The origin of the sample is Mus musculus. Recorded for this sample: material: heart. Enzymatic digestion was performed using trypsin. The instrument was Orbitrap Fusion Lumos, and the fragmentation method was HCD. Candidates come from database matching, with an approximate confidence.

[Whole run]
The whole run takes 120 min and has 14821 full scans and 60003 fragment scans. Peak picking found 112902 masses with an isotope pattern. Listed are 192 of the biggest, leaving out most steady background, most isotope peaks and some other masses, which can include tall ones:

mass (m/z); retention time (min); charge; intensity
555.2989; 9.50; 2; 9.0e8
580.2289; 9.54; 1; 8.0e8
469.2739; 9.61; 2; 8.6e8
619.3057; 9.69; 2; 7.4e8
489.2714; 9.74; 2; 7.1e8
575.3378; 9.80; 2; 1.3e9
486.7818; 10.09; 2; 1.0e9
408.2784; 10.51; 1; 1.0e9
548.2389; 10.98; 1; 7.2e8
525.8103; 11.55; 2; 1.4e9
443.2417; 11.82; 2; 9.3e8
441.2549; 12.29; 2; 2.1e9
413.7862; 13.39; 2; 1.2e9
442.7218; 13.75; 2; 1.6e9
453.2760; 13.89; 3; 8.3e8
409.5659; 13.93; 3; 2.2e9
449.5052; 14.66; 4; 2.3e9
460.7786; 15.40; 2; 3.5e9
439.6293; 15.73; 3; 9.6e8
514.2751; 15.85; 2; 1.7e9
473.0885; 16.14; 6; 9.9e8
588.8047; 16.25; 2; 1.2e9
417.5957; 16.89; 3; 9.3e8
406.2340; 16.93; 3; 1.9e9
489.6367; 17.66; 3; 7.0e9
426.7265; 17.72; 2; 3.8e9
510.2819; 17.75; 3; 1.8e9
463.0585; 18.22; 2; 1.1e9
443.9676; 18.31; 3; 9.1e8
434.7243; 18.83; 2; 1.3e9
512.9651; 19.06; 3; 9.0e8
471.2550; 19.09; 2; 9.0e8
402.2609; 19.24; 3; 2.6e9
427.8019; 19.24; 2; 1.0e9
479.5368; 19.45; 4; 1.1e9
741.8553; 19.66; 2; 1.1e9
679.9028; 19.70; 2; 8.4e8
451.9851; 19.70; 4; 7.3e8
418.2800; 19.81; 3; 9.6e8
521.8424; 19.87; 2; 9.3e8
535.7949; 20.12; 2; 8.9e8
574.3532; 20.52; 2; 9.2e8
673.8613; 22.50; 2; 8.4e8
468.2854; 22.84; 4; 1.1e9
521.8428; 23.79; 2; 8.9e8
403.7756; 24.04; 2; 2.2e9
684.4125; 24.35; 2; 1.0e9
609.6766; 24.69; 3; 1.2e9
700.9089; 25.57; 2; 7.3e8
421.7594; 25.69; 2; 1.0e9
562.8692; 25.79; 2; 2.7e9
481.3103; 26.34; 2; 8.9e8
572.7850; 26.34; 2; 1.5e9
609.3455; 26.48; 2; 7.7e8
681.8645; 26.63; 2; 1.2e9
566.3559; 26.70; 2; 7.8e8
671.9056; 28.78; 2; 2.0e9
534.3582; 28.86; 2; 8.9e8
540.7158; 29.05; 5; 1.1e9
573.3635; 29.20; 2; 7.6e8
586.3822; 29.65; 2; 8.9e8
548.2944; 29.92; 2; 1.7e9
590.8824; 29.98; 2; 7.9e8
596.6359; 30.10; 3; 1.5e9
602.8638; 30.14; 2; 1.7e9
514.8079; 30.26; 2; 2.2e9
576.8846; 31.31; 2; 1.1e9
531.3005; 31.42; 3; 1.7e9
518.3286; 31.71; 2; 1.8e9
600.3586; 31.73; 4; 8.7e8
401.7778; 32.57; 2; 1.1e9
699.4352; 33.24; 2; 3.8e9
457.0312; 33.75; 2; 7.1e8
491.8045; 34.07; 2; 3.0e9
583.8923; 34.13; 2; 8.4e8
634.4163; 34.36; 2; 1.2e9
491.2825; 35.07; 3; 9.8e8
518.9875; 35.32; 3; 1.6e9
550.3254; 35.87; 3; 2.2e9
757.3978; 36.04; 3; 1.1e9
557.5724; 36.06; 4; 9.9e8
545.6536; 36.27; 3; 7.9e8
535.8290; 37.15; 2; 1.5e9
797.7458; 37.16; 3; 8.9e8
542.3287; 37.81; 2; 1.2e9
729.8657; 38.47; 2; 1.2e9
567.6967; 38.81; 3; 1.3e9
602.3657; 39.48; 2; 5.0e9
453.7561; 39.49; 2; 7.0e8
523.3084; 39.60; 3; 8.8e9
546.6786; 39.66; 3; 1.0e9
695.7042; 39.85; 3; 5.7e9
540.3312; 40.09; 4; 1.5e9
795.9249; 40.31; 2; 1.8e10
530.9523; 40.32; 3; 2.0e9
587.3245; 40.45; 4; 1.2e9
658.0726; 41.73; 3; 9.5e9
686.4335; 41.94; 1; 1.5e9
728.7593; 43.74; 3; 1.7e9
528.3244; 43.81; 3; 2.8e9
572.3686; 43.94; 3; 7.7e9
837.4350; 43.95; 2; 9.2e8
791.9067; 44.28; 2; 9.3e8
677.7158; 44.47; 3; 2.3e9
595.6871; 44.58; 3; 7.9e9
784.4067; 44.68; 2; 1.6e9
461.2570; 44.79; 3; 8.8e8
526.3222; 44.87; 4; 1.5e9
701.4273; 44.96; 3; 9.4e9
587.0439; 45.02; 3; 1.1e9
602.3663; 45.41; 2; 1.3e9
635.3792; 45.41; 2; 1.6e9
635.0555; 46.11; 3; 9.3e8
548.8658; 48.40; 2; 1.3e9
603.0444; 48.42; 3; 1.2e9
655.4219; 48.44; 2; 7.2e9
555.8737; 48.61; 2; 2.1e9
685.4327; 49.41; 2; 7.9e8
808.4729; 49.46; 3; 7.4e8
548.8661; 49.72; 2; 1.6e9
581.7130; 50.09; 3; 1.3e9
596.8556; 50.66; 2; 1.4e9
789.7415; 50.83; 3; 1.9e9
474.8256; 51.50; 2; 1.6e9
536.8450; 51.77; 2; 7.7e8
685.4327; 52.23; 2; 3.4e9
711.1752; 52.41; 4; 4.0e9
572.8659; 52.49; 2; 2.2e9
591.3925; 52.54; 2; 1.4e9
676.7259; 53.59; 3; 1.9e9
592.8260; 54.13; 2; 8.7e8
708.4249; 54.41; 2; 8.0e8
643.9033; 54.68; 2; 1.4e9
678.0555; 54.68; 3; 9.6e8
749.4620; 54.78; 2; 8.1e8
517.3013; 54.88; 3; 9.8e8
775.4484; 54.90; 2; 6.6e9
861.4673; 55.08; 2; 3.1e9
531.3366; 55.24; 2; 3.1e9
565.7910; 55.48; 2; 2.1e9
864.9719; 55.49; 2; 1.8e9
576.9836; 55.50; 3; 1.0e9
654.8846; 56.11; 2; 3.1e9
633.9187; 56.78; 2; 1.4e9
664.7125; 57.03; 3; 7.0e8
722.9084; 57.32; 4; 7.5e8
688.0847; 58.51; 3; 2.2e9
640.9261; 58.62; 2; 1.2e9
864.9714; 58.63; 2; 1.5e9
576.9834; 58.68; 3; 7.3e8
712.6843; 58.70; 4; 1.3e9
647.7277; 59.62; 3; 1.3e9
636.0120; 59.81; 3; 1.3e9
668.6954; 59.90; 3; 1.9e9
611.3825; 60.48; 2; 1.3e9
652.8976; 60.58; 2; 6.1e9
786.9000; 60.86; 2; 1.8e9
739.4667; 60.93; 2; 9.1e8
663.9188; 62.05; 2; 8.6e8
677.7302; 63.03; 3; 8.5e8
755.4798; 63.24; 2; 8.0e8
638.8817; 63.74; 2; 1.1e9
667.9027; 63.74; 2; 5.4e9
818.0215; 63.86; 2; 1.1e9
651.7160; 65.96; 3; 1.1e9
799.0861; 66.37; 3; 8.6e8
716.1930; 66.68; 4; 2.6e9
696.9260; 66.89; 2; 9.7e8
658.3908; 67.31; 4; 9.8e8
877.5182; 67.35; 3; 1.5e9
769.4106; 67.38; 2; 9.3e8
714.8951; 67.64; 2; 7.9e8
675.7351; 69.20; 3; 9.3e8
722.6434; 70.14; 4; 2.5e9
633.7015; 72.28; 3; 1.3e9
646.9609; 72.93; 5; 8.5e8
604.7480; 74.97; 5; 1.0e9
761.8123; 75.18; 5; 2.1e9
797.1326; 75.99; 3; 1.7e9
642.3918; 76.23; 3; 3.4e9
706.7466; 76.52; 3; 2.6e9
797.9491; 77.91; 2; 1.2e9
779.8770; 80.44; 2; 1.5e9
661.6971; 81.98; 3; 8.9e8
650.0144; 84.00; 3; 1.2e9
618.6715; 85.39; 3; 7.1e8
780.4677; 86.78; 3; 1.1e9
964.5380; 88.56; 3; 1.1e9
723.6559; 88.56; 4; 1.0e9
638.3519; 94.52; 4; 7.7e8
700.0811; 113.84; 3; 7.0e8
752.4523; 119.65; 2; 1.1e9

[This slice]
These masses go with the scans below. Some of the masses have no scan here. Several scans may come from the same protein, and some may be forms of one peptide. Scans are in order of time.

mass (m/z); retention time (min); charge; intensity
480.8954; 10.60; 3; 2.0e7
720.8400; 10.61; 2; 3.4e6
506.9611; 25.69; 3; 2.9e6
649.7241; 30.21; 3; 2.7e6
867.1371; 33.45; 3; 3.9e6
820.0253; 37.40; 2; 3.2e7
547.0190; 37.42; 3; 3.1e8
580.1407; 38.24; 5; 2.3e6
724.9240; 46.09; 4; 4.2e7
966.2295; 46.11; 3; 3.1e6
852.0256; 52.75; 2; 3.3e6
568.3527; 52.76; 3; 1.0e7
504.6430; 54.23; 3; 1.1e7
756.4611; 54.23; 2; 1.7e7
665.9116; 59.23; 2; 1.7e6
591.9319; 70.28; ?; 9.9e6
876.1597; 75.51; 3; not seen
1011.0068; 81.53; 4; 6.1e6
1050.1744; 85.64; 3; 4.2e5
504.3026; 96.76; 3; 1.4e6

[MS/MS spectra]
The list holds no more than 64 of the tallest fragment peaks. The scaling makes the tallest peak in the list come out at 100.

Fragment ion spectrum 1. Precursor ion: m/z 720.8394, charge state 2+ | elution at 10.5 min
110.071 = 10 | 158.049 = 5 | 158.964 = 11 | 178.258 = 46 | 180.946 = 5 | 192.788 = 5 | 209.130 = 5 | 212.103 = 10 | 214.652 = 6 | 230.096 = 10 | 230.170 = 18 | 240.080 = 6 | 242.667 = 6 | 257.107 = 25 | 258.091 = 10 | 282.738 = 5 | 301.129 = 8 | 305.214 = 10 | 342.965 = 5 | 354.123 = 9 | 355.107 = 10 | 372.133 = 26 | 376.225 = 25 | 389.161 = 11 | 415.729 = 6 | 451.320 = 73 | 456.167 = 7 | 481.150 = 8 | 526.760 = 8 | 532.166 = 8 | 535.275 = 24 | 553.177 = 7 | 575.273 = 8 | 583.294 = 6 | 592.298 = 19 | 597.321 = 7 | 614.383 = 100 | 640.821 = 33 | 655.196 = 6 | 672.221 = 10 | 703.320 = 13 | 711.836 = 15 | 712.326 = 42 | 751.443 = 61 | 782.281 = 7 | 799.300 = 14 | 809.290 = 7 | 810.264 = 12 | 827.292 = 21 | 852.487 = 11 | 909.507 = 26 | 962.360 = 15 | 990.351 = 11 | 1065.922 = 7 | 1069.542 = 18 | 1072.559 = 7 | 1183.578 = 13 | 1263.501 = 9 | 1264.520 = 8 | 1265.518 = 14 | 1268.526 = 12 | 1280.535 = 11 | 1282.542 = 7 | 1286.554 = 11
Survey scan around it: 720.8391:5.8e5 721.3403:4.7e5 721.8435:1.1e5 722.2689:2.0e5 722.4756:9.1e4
Peptide matches:
1. C(cam)PNC(cam)GTHYK(tmtpro), secure, 99%
Ions assigned:
614.383: y2
451.320: y1
751.443: y3
712.326: prec-17(2+)
640.821: y8(2+)
909.507: y5
372.133: b3
535.275: y6(2+)
827.292: b7
592.298: y7(2+)
1069.542: y6
711.836: prec-18(2+)
962.360: a8
799.300: a7
1183.578: y7
810.264: b7-17
990.351: b8
852.487: y4
355.107: b3-17
672.221: b6-18
258.091: b2
110.071: H immonium
305.214: intact tag
212.103: internal PN
230.096: a2
354.123: b3-18
526.760: y6-17(2+)
301.129: internal HY
532.166: b4
809.290: b7-18
456.167: internal C(cam)GTH
583.294: y7-18(2+)
240.080: b2-18

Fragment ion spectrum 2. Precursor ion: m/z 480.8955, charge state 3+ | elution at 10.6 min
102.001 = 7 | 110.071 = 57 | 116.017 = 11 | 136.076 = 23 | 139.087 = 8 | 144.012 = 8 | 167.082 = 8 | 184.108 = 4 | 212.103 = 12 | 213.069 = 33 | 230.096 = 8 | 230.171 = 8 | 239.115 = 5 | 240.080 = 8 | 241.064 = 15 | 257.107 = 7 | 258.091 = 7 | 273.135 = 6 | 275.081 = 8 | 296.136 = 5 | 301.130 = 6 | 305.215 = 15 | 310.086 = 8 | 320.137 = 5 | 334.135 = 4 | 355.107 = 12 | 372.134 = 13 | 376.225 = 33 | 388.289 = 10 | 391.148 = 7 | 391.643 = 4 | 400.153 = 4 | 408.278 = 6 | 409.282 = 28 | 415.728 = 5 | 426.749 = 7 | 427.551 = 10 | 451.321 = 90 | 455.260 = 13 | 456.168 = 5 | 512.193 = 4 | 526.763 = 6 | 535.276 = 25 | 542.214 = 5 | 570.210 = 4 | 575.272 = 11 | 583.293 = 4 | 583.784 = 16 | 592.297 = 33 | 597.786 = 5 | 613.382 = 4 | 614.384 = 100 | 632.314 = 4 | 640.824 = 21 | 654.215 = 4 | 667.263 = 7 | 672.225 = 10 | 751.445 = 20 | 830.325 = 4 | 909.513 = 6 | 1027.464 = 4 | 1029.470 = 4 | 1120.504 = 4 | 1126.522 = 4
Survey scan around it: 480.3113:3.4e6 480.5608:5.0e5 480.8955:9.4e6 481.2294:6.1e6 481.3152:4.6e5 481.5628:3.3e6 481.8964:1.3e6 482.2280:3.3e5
Same neutral mass as scan 1, in a different charge state and at about the same time. Shared peaks include that scan's b3, y1, y2, y3, y5, y6(2+), y7(2+) and y8(2+).
Peptide matches:
1. C(cam)PNC(cam)GTHYK(tmtpro), secure, 99%
Ions assigned:
614.384: y2
451.321: y1
110.071: H immonium
376.225: y3(2+)
592.297: y7(2+)
535.276: y6(2+)
136.076: Y immonium
640.824: y8(2+)
751.445: y3
583.784: y7-17(2+)
305.215: intact tag
372.134: b3
455.260: y5(2+)
355.107: b3-17
212.103: internal PN
427.551: y8(3+)
672.225: b6-18
275.081: internal NC(cam)
240.080: b2-18
230.096: a2
426.749: y4(2+)
667.263: internal PNC(cam)GTH
258.091: b2
526.763: y6-17(2+)
909.513: y5
301.130: internal HY
273.135: internal HY-28
296.136: internal GTH
239.115: internal TH
456.168: internal C(cam)GTH
632.314: y8-17(2+)
184.108: internal PN-28
583.293: y7-18(2+)

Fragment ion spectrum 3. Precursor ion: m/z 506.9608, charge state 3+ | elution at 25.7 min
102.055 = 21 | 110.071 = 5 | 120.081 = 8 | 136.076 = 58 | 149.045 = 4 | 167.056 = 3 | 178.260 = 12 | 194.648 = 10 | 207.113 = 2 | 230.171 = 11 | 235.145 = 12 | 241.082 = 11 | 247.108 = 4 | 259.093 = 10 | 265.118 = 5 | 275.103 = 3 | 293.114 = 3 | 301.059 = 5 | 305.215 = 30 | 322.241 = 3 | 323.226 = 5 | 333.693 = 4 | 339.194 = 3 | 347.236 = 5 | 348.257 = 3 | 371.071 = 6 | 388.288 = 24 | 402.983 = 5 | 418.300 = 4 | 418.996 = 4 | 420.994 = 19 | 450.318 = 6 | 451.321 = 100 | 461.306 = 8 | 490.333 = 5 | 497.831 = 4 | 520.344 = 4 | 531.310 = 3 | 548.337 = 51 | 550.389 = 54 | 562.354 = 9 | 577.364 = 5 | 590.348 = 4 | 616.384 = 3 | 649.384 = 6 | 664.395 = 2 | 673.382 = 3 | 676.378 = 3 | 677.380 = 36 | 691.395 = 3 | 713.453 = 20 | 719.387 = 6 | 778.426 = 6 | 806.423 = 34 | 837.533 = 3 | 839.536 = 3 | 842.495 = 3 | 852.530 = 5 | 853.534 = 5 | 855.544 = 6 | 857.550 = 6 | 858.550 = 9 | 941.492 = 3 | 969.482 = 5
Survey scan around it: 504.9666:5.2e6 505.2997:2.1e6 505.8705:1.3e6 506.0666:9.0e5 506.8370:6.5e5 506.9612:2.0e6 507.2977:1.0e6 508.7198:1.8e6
Peptide matches:
1. (tmtpro)-GIDSEVYK(tmtpro), outside chance, 20%
2. (tmtpro)-GIDSEYVK(tmtpro), outside chance, 15%
Ions assigned (best match):
451.321: y1
136.076: Y immonium
677.380: b4
806.423: b5
305.215: intact tag
102.055: E immonium
713.453: y3
562.354: a3
778.426: a5
649.384: a4
590.348: b3
842.495: y4

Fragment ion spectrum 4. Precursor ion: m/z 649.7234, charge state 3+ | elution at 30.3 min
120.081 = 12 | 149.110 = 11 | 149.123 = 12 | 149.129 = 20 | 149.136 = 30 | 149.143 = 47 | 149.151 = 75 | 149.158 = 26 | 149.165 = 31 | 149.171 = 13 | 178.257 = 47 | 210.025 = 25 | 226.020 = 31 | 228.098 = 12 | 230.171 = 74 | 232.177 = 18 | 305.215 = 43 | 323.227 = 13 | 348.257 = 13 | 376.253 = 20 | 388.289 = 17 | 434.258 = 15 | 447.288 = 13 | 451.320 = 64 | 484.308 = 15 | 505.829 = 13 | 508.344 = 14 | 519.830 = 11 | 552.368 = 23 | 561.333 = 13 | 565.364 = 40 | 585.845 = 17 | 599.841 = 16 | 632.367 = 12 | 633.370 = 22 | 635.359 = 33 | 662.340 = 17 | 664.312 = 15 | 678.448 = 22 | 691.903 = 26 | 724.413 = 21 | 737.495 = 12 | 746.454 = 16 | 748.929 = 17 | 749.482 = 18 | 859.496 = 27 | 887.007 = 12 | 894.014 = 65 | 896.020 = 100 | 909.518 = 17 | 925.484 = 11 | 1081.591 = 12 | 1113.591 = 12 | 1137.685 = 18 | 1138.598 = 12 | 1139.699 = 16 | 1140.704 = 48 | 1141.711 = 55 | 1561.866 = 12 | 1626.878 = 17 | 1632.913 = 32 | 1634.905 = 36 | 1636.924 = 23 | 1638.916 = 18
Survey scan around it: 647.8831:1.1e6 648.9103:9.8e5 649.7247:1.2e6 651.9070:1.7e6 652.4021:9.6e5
Peptide matches:
1. (tmtpro)-EK(tmtpro)TAC(cam)AINK(tmtpro), secure, 99%
Ions assigned:
451.320: y1
305.215: intact tag
565.364: y2
635.359: b6(2+)
691.903: b7(2+)
678.448: y3
749.482: y4
748.929: b8(2+)
909.518: y5
599.841: b5(2+)
484.308: b3(2+)
434.258: b1
1081.591: y7
519.830: b4(2+)

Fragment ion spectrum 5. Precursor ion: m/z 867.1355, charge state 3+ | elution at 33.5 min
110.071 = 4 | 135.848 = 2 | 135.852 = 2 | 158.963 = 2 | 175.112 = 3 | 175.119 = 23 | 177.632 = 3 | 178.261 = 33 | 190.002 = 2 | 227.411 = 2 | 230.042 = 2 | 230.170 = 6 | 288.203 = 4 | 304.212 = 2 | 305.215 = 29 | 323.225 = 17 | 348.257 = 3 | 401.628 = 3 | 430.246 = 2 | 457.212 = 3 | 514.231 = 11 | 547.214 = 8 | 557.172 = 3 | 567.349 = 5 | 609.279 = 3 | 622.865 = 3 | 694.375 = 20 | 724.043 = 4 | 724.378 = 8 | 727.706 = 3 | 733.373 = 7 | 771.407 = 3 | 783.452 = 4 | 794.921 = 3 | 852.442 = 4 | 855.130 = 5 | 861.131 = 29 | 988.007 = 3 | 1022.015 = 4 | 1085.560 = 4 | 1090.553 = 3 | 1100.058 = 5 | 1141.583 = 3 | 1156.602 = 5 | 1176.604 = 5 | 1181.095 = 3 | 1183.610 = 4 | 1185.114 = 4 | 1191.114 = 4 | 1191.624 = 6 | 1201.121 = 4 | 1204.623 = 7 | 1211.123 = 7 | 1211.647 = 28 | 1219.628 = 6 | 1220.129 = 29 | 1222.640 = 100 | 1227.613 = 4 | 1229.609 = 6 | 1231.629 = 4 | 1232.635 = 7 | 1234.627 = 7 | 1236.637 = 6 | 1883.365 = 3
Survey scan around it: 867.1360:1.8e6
Peptide matches: not identified

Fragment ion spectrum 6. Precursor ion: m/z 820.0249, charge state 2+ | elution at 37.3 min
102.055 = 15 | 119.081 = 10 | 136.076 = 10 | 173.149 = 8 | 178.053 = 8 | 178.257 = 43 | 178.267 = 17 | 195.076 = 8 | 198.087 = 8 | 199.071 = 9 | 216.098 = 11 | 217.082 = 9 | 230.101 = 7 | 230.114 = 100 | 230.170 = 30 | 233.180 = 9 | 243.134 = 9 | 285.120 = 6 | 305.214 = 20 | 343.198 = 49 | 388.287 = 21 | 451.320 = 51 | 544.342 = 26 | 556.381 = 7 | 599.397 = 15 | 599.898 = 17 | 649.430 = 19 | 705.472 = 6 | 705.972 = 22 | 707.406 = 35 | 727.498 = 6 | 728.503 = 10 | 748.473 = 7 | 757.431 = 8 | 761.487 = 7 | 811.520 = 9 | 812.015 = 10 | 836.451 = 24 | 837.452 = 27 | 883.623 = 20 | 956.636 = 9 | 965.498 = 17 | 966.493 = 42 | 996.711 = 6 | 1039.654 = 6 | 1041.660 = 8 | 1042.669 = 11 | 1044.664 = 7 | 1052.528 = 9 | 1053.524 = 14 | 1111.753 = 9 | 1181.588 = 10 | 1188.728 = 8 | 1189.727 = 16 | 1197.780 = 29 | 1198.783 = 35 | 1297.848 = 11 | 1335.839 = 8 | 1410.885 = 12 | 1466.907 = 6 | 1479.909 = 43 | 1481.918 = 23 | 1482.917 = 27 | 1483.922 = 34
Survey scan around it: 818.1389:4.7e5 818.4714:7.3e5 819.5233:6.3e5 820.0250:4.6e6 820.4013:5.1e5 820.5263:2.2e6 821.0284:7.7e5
Peptide matches:
1. TQLVSNLK(tmtpro)K(tmtpro), secure, 99%
Ions assigned:
230.114: b2
451.320: y1
343.198: b3
1198.783: y5 M+1
1197.780: y5
883.623: y2
305.214: intact tag
599.898: y5(2+) M+1
599.397: y5(2+)
1188.728: b8
996.711: y3
705.472: y7(2+)

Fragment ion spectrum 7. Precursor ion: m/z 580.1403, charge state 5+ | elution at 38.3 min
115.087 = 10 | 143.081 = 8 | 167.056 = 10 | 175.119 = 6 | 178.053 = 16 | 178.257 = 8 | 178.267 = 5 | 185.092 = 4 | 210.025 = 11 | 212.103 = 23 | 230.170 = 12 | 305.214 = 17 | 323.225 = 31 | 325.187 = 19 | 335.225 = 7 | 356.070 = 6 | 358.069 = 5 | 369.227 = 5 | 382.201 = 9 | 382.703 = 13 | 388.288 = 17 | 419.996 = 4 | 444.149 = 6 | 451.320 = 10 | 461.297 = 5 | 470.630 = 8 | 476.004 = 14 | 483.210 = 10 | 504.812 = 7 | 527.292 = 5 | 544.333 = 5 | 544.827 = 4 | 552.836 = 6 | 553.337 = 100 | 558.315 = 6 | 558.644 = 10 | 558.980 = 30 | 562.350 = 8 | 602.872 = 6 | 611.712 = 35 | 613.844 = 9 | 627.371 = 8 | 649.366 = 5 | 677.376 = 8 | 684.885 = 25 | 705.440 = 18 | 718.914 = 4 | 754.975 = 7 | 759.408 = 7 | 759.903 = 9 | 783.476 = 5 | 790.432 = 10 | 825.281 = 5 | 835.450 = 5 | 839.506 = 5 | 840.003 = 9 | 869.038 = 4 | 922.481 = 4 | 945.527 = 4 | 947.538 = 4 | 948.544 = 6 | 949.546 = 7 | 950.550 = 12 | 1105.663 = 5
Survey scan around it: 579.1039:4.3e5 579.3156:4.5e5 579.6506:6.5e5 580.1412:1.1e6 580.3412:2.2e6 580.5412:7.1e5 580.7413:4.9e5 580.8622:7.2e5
Peptide matches:
1. (tmtpro)-AASGTK(tmtpro)EDPNLVPSISNK(tmtpro)R, probable, 90%
Ions assigned:
553.337: y7(2+)
684.885: b8(2+)
325.187: internal PNL
305.214: intact tag
790.432: b10(2+)
627.371: b7(2+)
677.376: internal K(tmtpro)ED
504.812: y6(2+)
602.872: y8(2+)
175.119: y1
369.227: y7(3+)
1105.663: y7
461.297: y5(2+)
544.333: y7-18(2+)
544.827: y7-17(2+)

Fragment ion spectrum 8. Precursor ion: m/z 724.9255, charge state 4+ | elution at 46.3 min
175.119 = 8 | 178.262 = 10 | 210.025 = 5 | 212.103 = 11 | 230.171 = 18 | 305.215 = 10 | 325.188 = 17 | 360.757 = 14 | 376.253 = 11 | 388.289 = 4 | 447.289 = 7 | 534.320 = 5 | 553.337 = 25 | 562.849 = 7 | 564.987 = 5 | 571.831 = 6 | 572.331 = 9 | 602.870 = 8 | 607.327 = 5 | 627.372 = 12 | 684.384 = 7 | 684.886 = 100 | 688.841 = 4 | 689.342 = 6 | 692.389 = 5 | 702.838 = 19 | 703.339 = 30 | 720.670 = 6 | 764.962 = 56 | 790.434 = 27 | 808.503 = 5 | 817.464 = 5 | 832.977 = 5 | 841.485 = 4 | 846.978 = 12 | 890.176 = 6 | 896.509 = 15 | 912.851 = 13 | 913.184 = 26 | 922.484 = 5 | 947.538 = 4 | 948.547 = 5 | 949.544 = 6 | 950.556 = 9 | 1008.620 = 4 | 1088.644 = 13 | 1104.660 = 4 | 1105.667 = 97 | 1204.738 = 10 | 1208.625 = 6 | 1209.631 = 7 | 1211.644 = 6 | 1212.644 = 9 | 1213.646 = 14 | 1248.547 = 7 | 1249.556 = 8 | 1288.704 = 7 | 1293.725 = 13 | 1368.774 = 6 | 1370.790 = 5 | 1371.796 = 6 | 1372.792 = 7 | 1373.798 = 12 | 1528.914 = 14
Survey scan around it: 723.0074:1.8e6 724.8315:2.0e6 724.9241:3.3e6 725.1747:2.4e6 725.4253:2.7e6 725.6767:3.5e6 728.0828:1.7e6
Same neutral mass as scan 7, in a different charge state, but 8 min later. Recurring here: scan 7's b7(2+), b8(2+), b10(2+), y1, y7, y7(2+) and y8(2+).
Peptide matches:
1. (tmtpro)-AASGTK(tmtpro)EDPNLVPSISNK(tmtpro)R, secure, 99%
Ions assigned:
684.886: b8(2+)
1105.667: y7
764.962: y11(2+)
790.434: b10(2+)
553.337: y7(2+)
325.188: internal PNL
896.509: b12(2+)
1528.914: y11
1088.644: y7-17
627.372: b7(2+)
846.978: b11(2+)
212.103: internal PN
376.253: b1
1204.738: y8
305.215: intact tag
602.870: y8(2+)
175.119: y1
447.289: b2
562.849: b6(2+)
720.670: prec-17(4+)
1368.774: b8
534.320: b3
692.389: b5
808.503: y4
817.464: y17(3+)
1008.620: y6

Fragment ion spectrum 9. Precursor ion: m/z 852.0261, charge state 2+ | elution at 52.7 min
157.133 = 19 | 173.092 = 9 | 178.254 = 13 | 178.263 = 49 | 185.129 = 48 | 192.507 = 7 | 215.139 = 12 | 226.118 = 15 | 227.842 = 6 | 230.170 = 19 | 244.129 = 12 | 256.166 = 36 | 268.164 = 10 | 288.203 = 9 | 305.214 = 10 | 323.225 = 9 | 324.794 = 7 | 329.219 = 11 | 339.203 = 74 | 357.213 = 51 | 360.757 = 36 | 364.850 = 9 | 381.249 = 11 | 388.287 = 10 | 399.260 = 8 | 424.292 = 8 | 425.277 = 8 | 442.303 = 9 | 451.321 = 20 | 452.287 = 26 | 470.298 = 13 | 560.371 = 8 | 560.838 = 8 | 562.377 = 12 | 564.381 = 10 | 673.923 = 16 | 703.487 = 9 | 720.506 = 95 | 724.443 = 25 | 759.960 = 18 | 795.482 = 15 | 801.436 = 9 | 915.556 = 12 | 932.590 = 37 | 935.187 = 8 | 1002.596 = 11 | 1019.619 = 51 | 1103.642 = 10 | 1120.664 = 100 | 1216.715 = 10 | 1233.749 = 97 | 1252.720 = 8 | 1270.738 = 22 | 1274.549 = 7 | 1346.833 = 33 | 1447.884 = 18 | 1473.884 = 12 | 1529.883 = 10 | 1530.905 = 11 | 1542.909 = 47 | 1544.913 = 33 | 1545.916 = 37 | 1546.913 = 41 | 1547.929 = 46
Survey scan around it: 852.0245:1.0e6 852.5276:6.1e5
Peptide matches:
1. IAATILTSPDLRK(tmtpro), secure, 99%
Ions assigned:
1120.664: y7
1233.749: y8
720.506: y3
339.203: b4-18
357.213: b4
1019.619: y6
185.129: b2
932.590: y5
256.166: b3
1346.833: y9
452.287: b5-18
724.443: y10(2+)
451.321: y1
157.133: a2
759.960: y11(2+)
1447.884: y10
673.923: y9(2+)
795.482: y12(2+)
226.118: internal AAT-18
470.298: b5
915.556: y5-17
215.139: internal TI
244.129: internal AAT
329.219: a4
1002.596: y6-17
305.214: intact tag
1103.642: y7-17
1216.715: y8-17
442.303: a5
173.092: internal AT
560.838: y7(2+)
1252.720: b12
399.260: internal ATIL

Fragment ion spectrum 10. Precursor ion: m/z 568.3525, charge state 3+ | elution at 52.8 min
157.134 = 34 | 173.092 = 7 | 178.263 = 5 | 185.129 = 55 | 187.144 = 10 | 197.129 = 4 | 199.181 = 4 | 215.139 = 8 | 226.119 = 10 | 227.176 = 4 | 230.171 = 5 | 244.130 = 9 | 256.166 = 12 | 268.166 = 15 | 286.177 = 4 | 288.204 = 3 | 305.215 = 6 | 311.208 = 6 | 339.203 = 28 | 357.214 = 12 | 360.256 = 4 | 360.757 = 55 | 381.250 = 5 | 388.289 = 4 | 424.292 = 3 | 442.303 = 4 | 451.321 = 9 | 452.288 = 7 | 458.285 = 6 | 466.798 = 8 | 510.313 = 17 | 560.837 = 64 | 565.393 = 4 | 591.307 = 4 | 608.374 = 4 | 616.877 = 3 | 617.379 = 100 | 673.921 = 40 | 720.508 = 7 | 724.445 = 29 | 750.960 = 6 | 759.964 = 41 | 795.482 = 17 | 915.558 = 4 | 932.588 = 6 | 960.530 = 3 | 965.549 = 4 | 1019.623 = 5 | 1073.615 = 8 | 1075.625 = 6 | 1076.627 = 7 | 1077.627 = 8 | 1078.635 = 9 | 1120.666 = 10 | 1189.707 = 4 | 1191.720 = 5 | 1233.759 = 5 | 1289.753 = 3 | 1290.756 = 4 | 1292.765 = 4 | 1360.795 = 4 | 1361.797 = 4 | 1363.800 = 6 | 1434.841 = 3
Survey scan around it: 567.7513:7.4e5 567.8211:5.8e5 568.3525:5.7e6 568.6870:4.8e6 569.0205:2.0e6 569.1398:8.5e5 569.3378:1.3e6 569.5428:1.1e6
Same neutral mass as scan 9, at another charge and at about the same time. Recurring here: that scan's y6, y7, y7(2+), y8, y9(2+), y10(2+), y11(2+) and y12(2+).
Peptide matches:
1. IAATILTSPDLRK(tmtpro), secure, 99%
Ions assigned:
617.379: y8(2+)
560.837: y7(2+)
185.129: b2
360.757: y3(2+)
759.964: y11(2+)
673.921: y9(2+)
157.134: a2
724.445: y10(2+)
339.203: b4-18
795.482: y12(2+)
510.313: y6(2+)
268.166: internal ATI-18
357.214: b4
256.166: b3
1120.666: y7
187.144: internal TI-28
226.119: internal AAT-18
244.130: internal AAT
451.321: y1
466.798: y5(2+)
215.139: internal TI
452.288: b5-18
720.508: y3
173.092: internal AT
750.960: y11-18(2+)
932.588: y5
305.215: intact tag
458.285: y5-17(2+)
1019.623: y6
1233.759: y8
227.176: internal IL
608.374: y8-18(2+)
915.558: y5-17
286.177: internal ATI
197.129: internal TI-18
199.181: internal IL-28

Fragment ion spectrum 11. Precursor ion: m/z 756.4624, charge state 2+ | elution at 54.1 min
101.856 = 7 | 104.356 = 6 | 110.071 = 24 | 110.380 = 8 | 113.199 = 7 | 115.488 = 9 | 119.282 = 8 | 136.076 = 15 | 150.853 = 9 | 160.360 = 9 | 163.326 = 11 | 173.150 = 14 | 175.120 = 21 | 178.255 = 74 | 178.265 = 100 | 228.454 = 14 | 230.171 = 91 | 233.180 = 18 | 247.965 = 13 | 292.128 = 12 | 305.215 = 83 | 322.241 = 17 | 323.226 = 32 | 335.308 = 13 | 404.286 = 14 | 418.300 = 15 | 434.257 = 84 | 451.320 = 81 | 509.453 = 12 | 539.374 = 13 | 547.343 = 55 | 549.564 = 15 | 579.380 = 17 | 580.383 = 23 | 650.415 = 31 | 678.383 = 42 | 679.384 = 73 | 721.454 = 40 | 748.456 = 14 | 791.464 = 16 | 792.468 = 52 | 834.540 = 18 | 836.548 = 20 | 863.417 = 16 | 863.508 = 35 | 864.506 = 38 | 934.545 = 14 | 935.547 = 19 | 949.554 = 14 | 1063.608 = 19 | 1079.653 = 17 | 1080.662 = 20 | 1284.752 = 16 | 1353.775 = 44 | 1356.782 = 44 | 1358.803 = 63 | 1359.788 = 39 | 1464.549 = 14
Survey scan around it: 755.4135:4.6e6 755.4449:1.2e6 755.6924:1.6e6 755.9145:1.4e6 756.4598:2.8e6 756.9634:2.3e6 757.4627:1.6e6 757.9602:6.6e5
Peptide matches:
1. (tmtpro)-EIMIAAQK(tmtpro), secure, 99%
Ions assigned:
434.257: b1
305.215: intact tag
451.320: y1
547.343: b2
678.383: b3
721.454: y4
650.415: y3
834.540: y5
579.380: y2
791.464: b4

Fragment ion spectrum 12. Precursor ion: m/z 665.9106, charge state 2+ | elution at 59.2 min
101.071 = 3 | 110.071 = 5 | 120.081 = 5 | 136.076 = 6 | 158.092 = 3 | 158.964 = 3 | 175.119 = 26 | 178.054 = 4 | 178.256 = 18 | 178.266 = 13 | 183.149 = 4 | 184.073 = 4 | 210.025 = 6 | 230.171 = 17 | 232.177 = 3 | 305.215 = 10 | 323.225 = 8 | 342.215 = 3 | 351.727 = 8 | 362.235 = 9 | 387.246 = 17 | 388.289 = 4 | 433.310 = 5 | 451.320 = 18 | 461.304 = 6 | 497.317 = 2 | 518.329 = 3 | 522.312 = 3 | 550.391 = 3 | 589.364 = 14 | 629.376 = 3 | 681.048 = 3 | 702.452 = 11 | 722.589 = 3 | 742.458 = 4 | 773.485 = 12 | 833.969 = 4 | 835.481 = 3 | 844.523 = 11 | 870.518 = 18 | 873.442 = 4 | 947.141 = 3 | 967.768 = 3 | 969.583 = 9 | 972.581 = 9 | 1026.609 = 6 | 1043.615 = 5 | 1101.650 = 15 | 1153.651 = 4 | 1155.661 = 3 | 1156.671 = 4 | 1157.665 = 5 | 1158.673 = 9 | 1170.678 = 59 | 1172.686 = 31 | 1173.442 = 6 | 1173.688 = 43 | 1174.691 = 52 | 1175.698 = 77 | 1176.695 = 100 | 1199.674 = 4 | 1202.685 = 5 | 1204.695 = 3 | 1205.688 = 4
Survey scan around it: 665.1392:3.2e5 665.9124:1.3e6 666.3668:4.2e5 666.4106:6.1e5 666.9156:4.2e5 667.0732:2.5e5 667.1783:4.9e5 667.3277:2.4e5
Peptide matches:
1. (tmtpro)-GVGALAAQALR, secure, 99%
Ions assigned:
175.119: y1
870.518: y9
589.364: b4
773.485: b6
702.452: b5
844.523: b7
305.215: intact tag
972.581: b8
362.235: b1
969.583: y10
461.304: b2
433.310: a2
1043.615: b9
742.458: y7
101.071: Q immonium
518.329: b3
629.376: y6
342.215: y3-17
158.092: y1-17

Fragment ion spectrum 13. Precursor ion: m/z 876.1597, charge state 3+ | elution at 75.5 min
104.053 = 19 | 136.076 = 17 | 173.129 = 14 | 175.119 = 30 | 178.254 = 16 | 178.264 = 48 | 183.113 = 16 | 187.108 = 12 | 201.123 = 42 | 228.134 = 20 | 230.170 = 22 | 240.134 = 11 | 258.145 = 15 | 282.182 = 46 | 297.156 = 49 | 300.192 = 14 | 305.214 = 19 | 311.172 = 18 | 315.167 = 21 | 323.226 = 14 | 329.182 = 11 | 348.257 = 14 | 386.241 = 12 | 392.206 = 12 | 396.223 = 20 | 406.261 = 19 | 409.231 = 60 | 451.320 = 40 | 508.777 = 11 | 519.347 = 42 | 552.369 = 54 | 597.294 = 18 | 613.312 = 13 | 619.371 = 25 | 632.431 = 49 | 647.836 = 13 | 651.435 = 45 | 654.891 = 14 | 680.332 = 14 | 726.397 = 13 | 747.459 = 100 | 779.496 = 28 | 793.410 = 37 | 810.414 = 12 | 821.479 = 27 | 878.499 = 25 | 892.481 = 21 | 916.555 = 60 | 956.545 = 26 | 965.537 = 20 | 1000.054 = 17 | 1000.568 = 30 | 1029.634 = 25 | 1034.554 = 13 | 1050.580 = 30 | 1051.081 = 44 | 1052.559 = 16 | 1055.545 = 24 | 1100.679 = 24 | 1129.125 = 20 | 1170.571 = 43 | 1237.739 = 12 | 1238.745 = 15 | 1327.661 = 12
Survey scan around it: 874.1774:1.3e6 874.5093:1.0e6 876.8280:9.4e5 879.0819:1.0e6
Peptide matches:
1. ISVAGVTSGNVGYLAHAIHQVTK(tmtpro), secure, 99%
Ions assigned:
916.555: y5
552.369: y2
282.182: b3-18
651.435: y3
1051.081: y17(2+) M+1
201.123: b2
451.320: y1
1050.580: y17(2+)
779.496: y4
821.479: y12(2+)
956.545: y15(2+)
619.371: y8(2+)
1029.634: y6
1100.679: y7
315.167: internal SVAG
228.134: internal VAG
305.214: intact tag
311.172: internal QVT-18
136.076: Y immonium
1000.054: y16(2+)
183.113: b2-18
1238.745: y8 M+1
258.145: internal SVA
300.192: b3
173.129: a2
654.891: y9(2+)
1237.739: y8
240.134: internal SVA-18
329.182: internal QVT

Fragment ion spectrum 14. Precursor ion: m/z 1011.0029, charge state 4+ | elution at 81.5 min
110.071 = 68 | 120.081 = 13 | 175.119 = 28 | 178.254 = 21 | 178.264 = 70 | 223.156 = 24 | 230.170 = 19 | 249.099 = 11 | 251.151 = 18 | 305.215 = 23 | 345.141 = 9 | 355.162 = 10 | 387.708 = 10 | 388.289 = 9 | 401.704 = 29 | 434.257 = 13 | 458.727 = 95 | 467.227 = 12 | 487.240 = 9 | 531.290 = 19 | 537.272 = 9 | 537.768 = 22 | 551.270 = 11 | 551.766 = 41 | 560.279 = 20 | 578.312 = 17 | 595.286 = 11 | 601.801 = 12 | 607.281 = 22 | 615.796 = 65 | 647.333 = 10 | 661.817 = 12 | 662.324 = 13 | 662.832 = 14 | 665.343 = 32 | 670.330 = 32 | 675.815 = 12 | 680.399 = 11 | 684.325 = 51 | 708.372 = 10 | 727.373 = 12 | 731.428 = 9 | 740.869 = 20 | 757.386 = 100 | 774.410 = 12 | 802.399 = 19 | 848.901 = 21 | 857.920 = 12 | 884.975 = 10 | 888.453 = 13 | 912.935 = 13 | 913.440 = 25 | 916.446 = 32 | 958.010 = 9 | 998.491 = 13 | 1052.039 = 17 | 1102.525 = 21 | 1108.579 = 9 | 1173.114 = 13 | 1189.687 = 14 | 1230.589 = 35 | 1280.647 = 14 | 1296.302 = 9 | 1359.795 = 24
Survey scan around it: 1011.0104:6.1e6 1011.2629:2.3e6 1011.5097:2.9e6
Peptide matches:
1. (tmtpro)-EGSSHNWQHITDQIGMFC(cam)FTGLK(tmtpro)PEQVER at M+1, favoured, 65%
2. (tmtpro)-EGSSHNWQHITDQ(deam)IGMFC(cam)FTGLK(tmtpro)PEQVER, outside chance, 25%
Ions assigned (best match):
757.386: y6
458.727: b6(2+)
110.071: H immonium
615.796: b8(2+)
684.325: b9(2+)
551.766: b7(2+)
1230.589: b8
665.343: b4
916.446: b6
401.704: b5(2+)
175.119: y1
913.440: b13(2+) M+1
223.156: internal HI-28
1359.795: y9
305.215: intact tag
607.281: b8-17(2+)
848.901: b12(2+)
1102.525: b7
740.869: b10(2+)
531.290: y4
802.399: b5
251.151: internal HI
578.312: b3
1052.039: y15(2+)
1280.647: y19(2+)
1189.687: y7
912.935: b13(2+)
888.453: a6
120.081: F immonium
434.257: b1
675.815: b9-17(2+)
774.410: a5
467.227: internal HITD
680.399: y9(2+)
647.333: b4-18
355.162: internal PEQ
345.141: internal TDQ
958.010: y13(2+)
1108.579: y16(2+)

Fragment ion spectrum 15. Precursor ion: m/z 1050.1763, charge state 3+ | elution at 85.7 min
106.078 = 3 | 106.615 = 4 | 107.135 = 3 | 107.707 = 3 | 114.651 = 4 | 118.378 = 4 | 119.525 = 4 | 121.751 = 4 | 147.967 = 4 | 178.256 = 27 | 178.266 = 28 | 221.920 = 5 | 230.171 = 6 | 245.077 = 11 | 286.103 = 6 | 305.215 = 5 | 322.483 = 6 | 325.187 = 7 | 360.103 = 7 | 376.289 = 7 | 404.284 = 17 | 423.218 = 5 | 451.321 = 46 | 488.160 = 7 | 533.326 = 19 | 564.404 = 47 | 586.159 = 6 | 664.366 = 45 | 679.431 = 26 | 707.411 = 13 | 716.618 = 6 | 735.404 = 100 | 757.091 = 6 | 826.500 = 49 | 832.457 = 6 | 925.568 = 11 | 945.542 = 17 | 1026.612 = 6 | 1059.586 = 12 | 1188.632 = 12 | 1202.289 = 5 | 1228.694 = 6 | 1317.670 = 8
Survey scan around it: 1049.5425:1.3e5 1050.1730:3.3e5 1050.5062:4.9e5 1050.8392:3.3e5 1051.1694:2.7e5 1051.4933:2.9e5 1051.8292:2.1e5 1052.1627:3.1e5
Peptide matches:
1. (tmtpro)-VEMAPLNEEDDEDEDSTVFDIK(tmtpro), secure, 99%
Ions assigned:
735.404: b4
826.500: y4
564.404: y2
451.321: y1
664.366: b3
679.431: y3
533.326: b2
945.542: b6
404.284: b1
707.411: a4
1188.632: b8
1059.586: b7
245.077: internal ED
925.568: y5
1317.670: b9
360.103: internal EDD
376.289: a1
325.187: internal PLN
488.160: internal NEED
832.457: b5
1026.612: y6
305.215: intact tag

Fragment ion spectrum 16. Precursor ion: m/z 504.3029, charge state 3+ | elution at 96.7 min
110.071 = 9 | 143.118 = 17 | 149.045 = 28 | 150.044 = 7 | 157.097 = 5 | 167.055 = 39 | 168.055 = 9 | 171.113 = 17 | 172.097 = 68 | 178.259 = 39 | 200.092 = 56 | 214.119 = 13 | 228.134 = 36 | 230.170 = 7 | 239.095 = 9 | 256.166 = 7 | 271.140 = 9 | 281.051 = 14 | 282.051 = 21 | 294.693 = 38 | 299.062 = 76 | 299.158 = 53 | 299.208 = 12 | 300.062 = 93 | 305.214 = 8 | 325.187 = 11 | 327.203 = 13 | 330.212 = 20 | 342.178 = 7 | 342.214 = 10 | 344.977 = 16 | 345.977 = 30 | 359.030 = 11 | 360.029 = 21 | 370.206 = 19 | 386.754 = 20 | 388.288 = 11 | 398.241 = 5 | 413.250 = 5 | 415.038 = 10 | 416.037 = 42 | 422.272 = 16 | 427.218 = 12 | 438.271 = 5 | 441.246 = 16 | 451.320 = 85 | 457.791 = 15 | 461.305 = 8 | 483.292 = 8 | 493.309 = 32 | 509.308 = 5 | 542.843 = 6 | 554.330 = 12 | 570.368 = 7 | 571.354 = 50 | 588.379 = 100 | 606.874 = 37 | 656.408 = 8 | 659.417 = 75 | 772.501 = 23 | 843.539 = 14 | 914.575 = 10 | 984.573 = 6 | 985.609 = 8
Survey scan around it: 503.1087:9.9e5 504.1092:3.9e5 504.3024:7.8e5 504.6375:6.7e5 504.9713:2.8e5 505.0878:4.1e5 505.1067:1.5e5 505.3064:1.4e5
Peptide matches:
1. GVGALAAQALRRTAR, uncertain, 40%
Ions assigned:
659.417: y5
772.501: y6
386.754: y6(2+)
330.212: y5(2+)
422.272: y7(2+)
843.539: y7
214.119: b3
157.097: b2
398.241: b5

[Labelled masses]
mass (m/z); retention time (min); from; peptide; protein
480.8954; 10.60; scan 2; C(cam)PNC(cam)GTHYK(tmtpro); Cox5b
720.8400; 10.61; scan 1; C(cam)PNC(cam)GTHYK(tmtpro); Cox5b
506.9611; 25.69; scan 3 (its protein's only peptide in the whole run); (tmtpro)-GIDSEVYK(tmtpro) (only a guess); Hcn2, if the peptide is right (rests on one peptide)
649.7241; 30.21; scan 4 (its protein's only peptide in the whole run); (tmtpro)-EK(tmtpro)TAC(cam)AINK(tmtpro); Fam98a (or a close relative) (rests on one peptide)
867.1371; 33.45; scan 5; unassigned; -
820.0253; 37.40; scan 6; TQLVSNLK(tmtpro)K(tmtpro); Got2
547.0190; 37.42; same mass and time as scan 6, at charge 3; TQLVSNLK(tmtpro)K(tmtpro); Got2
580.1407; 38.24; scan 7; (tmtpro)-AASGTK(tmtpro)EDPNLVPSISNK(tmtpro)R; Cox5b
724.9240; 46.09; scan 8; (tmtpro)-AASGTK(tmtpro)EDPNLVPSISNK(tmtpro)R; Cox5b
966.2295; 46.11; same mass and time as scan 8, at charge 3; (tmtpro)-AASGTK(tmtpro)EDPNLVPSISNK(tmtpro)R; Cox5b
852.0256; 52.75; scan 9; IAATILTSPDLRK(tmtpro); Got2
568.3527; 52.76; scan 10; IAATILTSPDLRK(tmtpro); Got2
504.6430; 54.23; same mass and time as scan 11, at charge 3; (tmtpro)-EIMIAAQK(tmtpro); Cox5b
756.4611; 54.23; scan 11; (tmtpro)-EIMIAAQK(tmtpro); Cox5b
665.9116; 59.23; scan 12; (tmtpro)-GVGALAAQALR; Cox5b
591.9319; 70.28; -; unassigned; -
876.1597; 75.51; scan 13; ISVAGVTSGNVGYLAHAIHQVTK(tmtpro); Got2
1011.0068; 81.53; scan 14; (tmtpro)-EGSSHNWQHITDQIGMFC(cam)FTGLK(tmtpro)PEQVER at M+1 (uncertain); Got2
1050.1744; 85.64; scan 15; (tmtpro)-VEMAPLNEEDDEDEDSTVFDIK(tmtpro); Fam174b
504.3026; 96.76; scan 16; GVGALAAQALRRTAR (only a guess); Cox5b, if the peptide is right

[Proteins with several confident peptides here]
- Scans 1, 2, 7, 8, 11 and 12: 4 peptides of Cytochrome c oxidase subunit 5B, mitochondrial (Cox5b, P19536). These scans cover residues 8-18, 49-56, 68-86 and 112-120 of its 128 residues. Scan 16 may belong here too.
- Scans 6, 9, 10, 13 and 14: 4 peptides of Aspartate aminotransferase, mitochondrial (Got2, P05202). These scans cover residues 326-338, 356-393 and 408-430 of its 430 residues.